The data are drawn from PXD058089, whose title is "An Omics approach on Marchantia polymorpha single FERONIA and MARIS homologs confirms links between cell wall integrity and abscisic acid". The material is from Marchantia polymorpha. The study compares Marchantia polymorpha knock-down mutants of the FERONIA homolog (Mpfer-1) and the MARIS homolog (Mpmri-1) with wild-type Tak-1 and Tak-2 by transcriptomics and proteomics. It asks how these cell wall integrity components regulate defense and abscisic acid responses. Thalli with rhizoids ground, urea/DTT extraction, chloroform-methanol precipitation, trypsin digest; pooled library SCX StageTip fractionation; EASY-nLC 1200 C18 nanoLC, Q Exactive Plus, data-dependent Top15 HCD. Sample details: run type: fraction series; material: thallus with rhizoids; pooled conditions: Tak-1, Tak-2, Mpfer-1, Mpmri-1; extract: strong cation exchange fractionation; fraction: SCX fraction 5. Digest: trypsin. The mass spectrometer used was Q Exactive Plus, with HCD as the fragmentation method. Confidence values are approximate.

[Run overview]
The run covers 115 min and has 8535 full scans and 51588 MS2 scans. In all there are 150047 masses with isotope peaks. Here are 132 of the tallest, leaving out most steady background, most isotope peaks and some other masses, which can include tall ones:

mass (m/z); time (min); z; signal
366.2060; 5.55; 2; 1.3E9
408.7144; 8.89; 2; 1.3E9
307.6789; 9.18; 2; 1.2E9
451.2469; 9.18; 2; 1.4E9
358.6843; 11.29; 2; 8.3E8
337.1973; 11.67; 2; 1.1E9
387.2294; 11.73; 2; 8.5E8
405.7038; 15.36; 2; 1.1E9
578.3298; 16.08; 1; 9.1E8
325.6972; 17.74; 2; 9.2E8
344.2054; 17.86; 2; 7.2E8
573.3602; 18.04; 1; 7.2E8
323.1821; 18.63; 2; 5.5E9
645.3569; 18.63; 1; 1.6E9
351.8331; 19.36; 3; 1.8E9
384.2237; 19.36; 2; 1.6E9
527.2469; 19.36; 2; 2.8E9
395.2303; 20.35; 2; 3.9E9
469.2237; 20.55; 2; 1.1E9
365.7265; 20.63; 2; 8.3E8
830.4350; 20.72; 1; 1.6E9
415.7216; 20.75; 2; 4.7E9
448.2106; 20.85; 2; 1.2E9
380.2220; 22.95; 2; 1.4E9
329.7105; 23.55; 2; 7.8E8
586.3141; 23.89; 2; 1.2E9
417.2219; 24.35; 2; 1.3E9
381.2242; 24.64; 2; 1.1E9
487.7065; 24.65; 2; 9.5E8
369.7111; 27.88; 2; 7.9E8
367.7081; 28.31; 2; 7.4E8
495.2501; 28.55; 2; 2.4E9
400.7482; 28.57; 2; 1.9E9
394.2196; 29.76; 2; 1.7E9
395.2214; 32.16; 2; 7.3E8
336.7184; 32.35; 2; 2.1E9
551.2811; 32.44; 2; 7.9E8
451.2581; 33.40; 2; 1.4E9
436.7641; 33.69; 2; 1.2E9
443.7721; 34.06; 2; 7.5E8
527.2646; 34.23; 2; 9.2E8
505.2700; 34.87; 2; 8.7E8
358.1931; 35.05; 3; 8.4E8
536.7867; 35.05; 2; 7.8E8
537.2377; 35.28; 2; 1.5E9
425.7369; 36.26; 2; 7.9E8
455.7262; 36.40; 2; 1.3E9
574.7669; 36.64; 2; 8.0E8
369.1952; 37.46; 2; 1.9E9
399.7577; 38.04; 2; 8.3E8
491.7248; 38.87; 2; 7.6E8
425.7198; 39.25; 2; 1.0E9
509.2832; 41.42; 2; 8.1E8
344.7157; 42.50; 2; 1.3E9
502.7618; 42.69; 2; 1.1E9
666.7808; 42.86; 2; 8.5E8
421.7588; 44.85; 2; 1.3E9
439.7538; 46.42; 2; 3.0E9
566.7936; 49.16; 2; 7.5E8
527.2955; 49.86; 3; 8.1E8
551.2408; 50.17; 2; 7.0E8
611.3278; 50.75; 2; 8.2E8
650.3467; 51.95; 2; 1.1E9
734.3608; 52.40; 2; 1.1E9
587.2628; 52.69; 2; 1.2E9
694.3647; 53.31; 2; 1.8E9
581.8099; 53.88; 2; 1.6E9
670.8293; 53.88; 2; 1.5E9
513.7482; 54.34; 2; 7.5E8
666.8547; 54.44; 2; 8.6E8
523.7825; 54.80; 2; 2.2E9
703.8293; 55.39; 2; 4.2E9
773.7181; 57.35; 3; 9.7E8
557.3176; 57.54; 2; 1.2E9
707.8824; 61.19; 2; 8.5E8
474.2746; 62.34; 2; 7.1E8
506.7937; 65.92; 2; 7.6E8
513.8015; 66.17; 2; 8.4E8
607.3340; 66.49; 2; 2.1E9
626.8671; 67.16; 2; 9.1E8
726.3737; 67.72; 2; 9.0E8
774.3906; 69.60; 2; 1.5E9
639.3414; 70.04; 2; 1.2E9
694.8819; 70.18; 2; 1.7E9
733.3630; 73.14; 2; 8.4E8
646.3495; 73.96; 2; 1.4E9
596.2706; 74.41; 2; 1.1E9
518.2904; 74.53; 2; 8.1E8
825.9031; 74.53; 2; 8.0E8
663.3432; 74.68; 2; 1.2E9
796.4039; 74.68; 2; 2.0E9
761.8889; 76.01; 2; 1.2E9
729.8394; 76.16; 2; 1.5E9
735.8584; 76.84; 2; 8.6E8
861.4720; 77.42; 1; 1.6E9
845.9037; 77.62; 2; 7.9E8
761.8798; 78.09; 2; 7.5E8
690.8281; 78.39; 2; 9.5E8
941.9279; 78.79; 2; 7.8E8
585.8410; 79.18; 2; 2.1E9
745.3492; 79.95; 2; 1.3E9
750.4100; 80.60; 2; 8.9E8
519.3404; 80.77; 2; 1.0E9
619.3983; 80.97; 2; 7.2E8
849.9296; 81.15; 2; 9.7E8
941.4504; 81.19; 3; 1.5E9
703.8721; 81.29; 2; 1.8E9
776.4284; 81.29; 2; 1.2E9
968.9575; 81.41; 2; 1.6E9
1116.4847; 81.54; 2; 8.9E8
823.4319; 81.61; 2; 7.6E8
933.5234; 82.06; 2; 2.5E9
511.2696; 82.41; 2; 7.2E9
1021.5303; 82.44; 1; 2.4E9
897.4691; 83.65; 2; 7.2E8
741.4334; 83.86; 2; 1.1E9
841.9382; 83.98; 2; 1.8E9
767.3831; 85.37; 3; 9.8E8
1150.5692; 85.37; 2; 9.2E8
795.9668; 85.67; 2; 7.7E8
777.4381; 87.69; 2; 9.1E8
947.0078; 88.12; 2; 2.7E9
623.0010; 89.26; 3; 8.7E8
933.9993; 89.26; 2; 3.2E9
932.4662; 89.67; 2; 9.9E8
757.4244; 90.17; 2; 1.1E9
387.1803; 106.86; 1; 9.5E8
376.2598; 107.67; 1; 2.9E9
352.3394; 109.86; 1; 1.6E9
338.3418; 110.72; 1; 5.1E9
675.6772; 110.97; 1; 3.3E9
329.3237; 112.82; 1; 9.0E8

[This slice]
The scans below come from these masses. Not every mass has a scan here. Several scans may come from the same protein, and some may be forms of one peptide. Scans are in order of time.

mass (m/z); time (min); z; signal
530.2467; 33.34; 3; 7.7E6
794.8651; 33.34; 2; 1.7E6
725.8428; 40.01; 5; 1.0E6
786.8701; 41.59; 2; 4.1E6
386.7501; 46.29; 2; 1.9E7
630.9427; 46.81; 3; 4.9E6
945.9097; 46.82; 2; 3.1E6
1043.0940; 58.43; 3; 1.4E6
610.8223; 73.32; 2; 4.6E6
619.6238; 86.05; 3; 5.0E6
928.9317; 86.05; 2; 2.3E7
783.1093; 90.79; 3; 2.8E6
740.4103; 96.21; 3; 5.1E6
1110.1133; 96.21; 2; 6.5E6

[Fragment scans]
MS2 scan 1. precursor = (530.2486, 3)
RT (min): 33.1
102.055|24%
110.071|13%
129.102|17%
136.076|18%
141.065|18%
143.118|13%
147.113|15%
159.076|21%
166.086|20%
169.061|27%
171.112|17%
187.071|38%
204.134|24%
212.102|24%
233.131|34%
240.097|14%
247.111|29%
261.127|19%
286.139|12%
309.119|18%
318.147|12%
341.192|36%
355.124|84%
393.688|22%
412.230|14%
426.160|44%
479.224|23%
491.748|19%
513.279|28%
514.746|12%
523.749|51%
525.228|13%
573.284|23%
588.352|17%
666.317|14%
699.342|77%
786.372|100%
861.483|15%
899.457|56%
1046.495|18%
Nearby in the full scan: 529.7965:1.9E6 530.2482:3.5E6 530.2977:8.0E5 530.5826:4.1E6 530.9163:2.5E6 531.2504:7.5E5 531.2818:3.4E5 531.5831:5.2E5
Annotated peaks:
- y1, 147.113
- y2, 204.134
- y3, 341.192
- y4, 412.230
- y5, 513.279
- y7, 699.342
- y8, 786.372
- y8^2, 393.688
- y9, 899.457
- y10, 1046.495
- y10^2, 523.749
- y11^2, 573.284
- y13^2, 666.317
- b2, 187.071
- y1-18, 129.102
- y10-64^2, 491.748
- y10-18^2, 514.746
- b2-18, 169.061
- b3-18, 240.097
- b4-18, 355.124
- b5-18, 426.160
- b6-18, 525.228
- a1, 102.055
- a2, 159.076
- int(AV-28), 143.118
- int(AV), 171.112
- int(M(+15.99)L-28), 233.131
- int(VM(+15.99)), 247.111
- int(M(+15.99)L), 261.127
- int(DAV), 286.139
- int(AVM(+15.99)), 318.147
- H immonium, 110.071
Best candidate: EGADAVM(+15.99)LSGETAHGK 0.99

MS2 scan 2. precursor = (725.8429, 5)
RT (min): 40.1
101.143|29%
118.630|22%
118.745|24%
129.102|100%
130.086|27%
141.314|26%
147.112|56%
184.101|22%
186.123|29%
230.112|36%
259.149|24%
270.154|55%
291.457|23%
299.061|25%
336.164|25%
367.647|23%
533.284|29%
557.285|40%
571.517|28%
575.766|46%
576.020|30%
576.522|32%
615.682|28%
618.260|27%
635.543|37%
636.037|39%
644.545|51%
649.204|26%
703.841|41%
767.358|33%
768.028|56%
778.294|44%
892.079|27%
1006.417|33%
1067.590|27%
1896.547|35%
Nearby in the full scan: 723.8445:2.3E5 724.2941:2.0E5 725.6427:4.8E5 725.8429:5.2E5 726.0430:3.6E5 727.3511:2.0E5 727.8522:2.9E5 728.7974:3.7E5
Annotated peaks: nothing assigned
Best candidate: not identified

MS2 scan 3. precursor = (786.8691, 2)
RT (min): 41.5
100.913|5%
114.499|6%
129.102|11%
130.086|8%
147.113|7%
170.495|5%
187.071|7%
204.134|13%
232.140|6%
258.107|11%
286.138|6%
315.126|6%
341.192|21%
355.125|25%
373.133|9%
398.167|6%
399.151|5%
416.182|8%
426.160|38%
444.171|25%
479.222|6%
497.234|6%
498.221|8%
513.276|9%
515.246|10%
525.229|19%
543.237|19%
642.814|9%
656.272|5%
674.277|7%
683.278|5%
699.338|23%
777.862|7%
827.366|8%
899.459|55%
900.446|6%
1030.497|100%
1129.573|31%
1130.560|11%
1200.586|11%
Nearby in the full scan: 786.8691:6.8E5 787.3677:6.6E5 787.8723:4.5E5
Compared with scan 1, this peptide measures about 16.00 Da lighter. Recurring here: scan 1's b2, y1, y2, y3, y5, y7 and y9. Moved by the same mass: that scan's y10 to 1030.497.
Annotated peaks:
- y1, 147.113
- y2, 204.134
- y3, 341.192
- y5, 513.276
- y7, 699.338
- y9, 899.459
- y10, 1030.497
- y11, 1129.573
- y12, 1200.586
- b2, 187.071
- b3, 258.107
- b4, 373.133
- b5, 444.171
- b6, 543.237
- b7, 674.277
- y1-18, 129.102
- y1-17, 130.086
- b4-18, 355.125
- b5-18, 426.160
- b6-18, 525.229
- b7-18, 656.272
- a6, 515.246
- precursor-18^2, 777.862
- int(DAV), 286.138
- int(GADA), 315.126
Best candidate: EGADAVMLSGETAHGK 0.99

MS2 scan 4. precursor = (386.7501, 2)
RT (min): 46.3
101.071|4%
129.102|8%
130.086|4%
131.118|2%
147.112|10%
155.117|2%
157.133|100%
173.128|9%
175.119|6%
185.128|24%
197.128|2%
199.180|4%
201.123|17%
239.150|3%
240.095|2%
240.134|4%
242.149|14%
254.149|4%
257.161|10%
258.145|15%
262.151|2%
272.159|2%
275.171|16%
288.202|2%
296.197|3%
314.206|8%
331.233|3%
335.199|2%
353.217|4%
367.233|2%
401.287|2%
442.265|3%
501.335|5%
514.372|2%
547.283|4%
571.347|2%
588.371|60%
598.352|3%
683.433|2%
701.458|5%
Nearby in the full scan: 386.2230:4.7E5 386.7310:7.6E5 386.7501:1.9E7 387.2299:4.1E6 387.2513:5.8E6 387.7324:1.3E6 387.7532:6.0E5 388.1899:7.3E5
Annotated peaks:
- y1, 147.112
- y2, 275.171
- y4, 501.335
- y5, 588.371
- y6, 701.458
- b2, 185.128
- b3, 272.159
- y1-18, 129.102
- y1-17, 130.086
- y2-18, 257.161
- y2-17, 258.145
- y5-17, 571.347
- b3-18, 254.149
- b4-18, 367.233
- a2, 157.133
- int(LS-28), 173.128
- int(LS), 201.123
- int(LQ), 242.149
- int(LSI-18), 296.197
- int(LSI), 314.206
- int(SILQ), 442.265
- Q immonium, 101.071
Best candidate: ALSILQK 0.80

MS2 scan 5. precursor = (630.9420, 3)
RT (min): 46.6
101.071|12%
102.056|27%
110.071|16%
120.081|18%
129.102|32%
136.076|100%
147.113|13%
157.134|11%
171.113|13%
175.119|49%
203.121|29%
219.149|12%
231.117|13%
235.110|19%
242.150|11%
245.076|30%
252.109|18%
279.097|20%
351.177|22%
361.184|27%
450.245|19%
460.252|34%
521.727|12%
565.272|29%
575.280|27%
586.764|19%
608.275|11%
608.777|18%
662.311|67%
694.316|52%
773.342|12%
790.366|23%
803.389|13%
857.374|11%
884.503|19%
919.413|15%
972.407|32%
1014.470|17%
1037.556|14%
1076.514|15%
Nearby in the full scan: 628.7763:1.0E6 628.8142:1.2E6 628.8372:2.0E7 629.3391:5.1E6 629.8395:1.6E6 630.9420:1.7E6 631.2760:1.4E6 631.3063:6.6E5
Annotated peaks:
- y1, 175.119
- y3, 361.184
- y4, 460.252
- y5, 575.280
- y6, 662.311
- y7, 790.366
- y8, 919.413
- b2, 252.109
- b3, 351.177
- b4, 450.245
- b5, 565.272
- b6, 694.316
- b7, 857.374
- b8, 972.407
- y7-17, 773.342
- int(VA), 171.113
- int(DE), 245.076
- int(YD), 279.097
- Q immonium, 101.071
- E immonium, 102.056
- H immonium, 110.071
- Y immonium, 136.076
Best candidate: HNVVDEYDEQSDVADR 0.99

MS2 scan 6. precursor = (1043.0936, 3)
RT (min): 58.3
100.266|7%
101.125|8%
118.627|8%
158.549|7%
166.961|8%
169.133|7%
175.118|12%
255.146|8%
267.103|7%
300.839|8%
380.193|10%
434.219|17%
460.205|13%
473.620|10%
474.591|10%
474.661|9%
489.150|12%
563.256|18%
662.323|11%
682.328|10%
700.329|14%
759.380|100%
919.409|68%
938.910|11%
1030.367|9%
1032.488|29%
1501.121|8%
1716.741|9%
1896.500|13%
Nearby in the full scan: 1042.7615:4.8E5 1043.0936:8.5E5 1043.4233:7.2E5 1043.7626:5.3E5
Annotated peaks:
- y1, 175.118
- y3, 434.219
- y4, 563.256
- y5, 662.323
- y6, 759.380
- y6^2, 380.193
- y7, 919.409
- y7^2, 460.205
- y8, 1032.488
- b6, 700.329
- b6-18, 682.328
Best candidate: KQEQGESESEDEDEEDTELC(+57.02)PVEC(+57.02)VR picked at isotope +1 0.90

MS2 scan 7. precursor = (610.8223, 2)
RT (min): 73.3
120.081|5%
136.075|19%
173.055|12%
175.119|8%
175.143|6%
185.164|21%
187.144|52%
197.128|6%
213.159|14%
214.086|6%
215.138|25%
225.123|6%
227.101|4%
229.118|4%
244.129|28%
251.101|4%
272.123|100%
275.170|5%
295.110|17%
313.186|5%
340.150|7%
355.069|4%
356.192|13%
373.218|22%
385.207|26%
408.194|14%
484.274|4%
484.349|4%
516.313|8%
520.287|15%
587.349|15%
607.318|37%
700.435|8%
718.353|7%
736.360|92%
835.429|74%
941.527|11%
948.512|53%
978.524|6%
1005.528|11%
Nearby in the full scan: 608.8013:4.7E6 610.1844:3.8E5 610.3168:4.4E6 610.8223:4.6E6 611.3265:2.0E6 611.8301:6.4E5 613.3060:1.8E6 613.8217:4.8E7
Annotated peaks:
- y1, 175.119
- y3, 373.218
- y4, 520.287
- y5, 607.318
- y6, 736.360
- y7, 835.429
- y8, 948.512
- b2, 173.055
- b3, 272.123
- b4, 385.207
- b5, 484.274
- y3-17, 356.192
- y6-18, 718.353
- a3, 244.129
- int(VL-28), 185.164
- int(VL), 213.159
- int(VE), 229.118
- F immonium, 120.081
Best candidate: DGVLVESFPTR picked at isotope +1 0.99

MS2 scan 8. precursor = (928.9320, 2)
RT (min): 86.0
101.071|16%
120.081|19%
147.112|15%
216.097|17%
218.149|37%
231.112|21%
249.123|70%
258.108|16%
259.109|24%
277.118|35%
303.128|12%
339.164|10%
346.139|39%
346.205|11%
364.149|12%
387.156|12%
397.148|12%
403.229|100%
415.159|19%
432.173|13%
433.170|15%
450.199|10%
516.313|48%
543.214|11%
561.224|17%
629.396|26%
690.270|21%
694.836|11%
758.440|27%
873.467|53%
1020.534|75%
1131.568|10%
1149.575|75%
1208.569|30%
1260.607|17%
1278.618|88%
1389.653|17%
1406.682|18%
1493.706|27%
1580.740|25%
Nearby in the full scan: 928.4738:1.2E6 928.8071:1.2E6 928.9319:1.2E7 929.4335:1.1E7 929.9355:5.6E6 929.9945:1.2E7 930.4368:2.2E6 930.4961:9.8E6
Annotated peaks:
- y1, 147.112
- y2, 218.149
- y3, 346.205
- y4, 403.229
- y5, 516.313
- y6, 629.396
- y7, 758.440
- y8, 873.467
- y9, 1020.534
- y10, 1149.575
- y11, 1278.618
- y12, 1406.682
- y13, 1493.706
- y14, 1580.740
- b2, 277.118
- b3, 364.149
- y10-18, 1131.568
- y11-18, 1260.607
- y12-17, 1389.653
- y12-18^2, 694.836
- b2-18, 259.109
- b3-18, 346.139
- b4-18, 433.170
- b5-18, 561.224
- b6-18, 690.270
- a2, 249.123
- int(SQ), 216.097
- int(QE), 258.108
- int(SSQ), 303.128
- int(SSQE), 432.173
- int(FSSQ), 450.199
- Q immonium, 101.071
- F immonium, 120.081
Best candidate: EFSSQEEFDELLGQAK 0.99

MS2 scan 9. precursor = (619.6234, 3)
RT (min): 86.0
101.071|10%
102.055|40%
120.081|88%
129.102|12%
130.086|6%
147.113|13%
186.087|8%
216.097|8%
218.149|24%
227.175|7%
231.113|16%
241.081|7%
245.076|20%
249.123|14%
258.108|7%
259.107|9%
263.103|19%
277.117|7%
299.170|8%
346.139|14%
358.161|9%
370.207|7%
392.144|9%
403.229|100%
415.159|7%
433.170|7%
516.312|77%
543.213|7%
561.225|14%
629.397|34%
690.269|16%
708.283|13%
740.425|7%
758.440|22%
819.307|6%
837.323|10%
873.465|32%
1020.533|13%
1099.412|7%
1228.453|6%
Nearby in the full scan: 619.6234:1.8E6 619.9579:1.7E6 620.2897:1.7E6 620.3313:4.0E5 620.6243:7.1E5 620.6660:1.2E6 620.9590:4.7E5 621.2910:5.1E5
Same neutral mass as scan 8, in a different charge state and at about the same time. The peaks in common include that scan's y1, y2, y4, y5, y6, y7, y8 and y9.
Annotated peaks:
- y1, 147.113
- y2, 218.149
- y4, 403.229
- y5, 516.312
- y6, 629.397
- y7, 758.440
- y8, 873.465
- y9, 1020.533
- b2, 277.117
- b6, 708.283
- b7, 837.323
- b9, 1099.412
- b10, 1228.453
- y1-18, 129.102
- y1-17, 130.086
- y7-18, 740.425
- b2-18, 259.107
- b3-18, 346.139
- b4-18, 433.170
- b5-18, 561.225
- b6-18, 690.269
- b7-18, 819.307
- a1, 102.055
- a2, 249.123
- int(GQ), 186.087
- int(SQ), 216.097
- int(LL), 227.175
- int(DE), 245.076
- int(QE), 258.108
- int(FD), 263.103
- int(LGQ), 299.170
- int(DEL), 358.161
- int(LGQA), 370.207
- int(EFD), 392.144
- Q immonium, 101.071
- F immonium, 120.081
Best candidate: EFSSQEEFDELLGQAK 0.99

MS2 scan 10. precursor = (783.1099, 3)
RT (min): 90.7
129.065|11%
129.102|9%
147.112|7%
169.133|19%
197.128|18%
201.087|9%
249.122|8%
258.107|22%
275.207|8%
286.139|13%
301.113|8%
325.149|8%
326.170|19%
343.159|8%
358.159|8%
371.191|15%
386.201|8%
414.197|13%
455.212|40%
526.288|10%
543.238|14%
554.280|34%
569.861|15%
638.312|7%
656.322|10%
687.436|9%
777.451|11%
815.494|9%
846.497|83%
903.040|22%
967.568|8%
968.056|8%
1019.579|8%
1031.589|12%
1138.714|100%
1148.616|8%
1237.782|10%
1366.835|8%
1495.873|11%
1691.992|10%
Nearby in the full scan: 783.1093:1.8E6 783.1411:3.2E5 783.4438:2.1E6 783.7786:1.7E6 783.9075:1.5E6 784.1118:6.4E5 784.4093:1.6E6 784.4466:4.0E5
Annotated peaks:
- y1, 147.112
- y2, 275.207
- y6, 687.436
- y7, 815.494
- y10, 1138.714
- y10^2, 569.861
- y11, 1237.782
- y12, 1366.835
- y13, 1495.873
- y15, 1691.992
- y15^2, 846.497
- y16^2, 903.040
- y17^2, 967.568
- y19^2, 1031.589
- b3, 286.139
- b4, 343.159
- b5, 414.197
- b6, 543.238
- b7, 656.322
- y1-18, 129.102
- b4-18, 325.149
- b7-18, 638.312
- a5, 386.201
- int(GA), 129.065
- int(PV-28), 169.133
- int(PV), 197.128
- int(AE), 201.087
- int(GAE), 258.107
- int(PVE), 326.170
- int(VEE), 358.159
- int(LGAE), 371.191
- int(PVEE), 455.212
- int(PVEEV), 554.280
Best candidate: GDLGAELPVEEVPLLQGEIIKK 0.99

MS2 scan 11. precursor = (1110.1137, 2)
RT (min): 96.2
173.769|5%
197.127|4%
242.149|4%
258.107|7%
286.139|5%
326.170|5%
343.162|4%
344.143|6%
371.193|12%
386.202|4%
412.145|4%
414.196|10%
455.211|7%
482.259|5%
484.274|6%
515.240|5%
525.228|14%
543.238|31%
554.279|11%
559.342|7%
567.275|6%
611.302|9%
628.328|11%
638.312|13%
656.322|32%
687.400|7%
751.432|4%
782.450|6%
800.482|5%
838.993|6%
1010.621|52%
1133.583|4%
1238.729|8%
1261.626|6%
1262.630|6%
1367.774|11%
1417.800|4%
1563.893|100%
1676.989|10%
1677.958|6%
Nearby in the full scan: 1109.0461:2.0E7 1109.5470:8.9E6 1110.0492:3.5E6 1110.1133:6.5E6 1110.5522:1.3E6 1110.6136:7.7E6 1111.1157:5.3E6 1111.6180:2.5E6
Against scan 10, the neutral mass is about 128.10 Da lighter. The peaks in common include that scan's b3, b4, b5, b6 and b7. Shifted by that mass: that scan's y6 to 559.342 (y5 here), y7 to 687.400 (y6 here), y10 to 1010.621 (y9 here), y12 to 1238.729 (y11 here), y13 to 1367.774 (y12 here).
Annotated peaks:
- y5, 559.342
- y6, 687.400
- y7, 800.482
- y9, 1010.621
- y11, 1238.729
- y12, 1367.774
- y14, 1563.893
- y14^2, 782.450
- y15, 1676.989
- y15^2, 838.993
- b3, 286.139
- b4, 343.162
- b5, 414.196
- b6, 543.238
- b7, 656.322
- b6-18, 525.228
- b7-18, 638.312
- a5, 386.202
- a6, 515.240
- a7, 628.328
- int(PV), 197.127
- int(LQ), 242.149
- int(GAE), 258.107
- int(PVE), 326.170
- int(LGAE), 371.193
- int(PVEE), 455.211
- int(PVEEV), 554.279
Best candidate: GDLGAELPVEEVPLLQGEIIK 0.99

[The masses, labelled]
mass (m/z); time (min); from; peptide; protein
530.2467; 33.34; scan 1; EGADAVM(+15.99)LSGETAHGK; Pyruvate kinase (A0AAF6BUR0)
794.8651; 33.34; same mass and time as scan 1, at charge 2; EGADAVM(+15.99)LSGETAHGK; Pyruvate kinase (A0AAF6BUR0)
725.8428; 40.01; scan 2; unassigned; -
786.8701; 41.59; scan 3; EGADAVMLSGETAHGK; Pyruvate kinase (A0AAF6BUR0)
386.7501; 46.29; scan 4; ALSILQK (uncertain); Pyruvate kinase (A0AAF6BUR0), if the peptide is right
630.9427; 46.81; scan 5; HNVVDEYDEQSDVADR; Thioredoxin domain-containing protein (A0A176WEC6)
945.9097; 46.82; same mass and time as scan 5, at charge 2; HNVVDEYDEQSDVADR; Thioredoxin domain-containing protein (A0A176WEC6)
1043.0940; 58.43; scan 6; KQEQGESESEDEDEEDTELC(+57.02)PVEC(+57.02)VR picked at isotope +1; Thioredoxin domain-containing protein (A0A176WEC6)
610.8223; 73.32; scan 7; DGVLVESFPTR picked at isotope +1; Thioredoxin domain-containing protein (A0A176WEC6)
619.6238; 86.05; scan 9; EFSSQEEFDELLGQAK; Thioredoxin domain-containing protein (A0A176WEC6)
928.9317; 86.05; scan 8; EFSSQEEFDELLGQAK; Thioredoxin domain-containing protein (A0A176WEC6)
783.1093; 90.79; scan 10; GDLGAELPVEEVPLLQGEIIKK; Pyruvate kinase (A0AAF6BUR0)
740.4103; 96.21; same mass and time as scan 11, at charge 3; GDLGAELPVEEVPLLQGEIIK; Pyruvate kinase (A0AAF6BUR0)
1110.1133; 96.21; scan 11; GDLGAELPVEEVPLLQGEIIK; Pyruvate kinase (A0AAF6BUR0)

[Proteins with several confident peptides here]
- Scans 1, 3, 10 and 11: 3 peptides of Pyruvate kinase (Mp_7g00420, A0AAF6BUR0). These scans cover residues 363-384 and 422-437 of its 603 residues. Scan 4 may belong here too.
- Scans 5, 6, 7, 8 and 9: 4 peptides of Thioredoxin domain-containing protein (AXG93_2018s1500, A0A176WEC6). These scans cover residues 248-289, 333-348 and 362-372 of its 397 residues.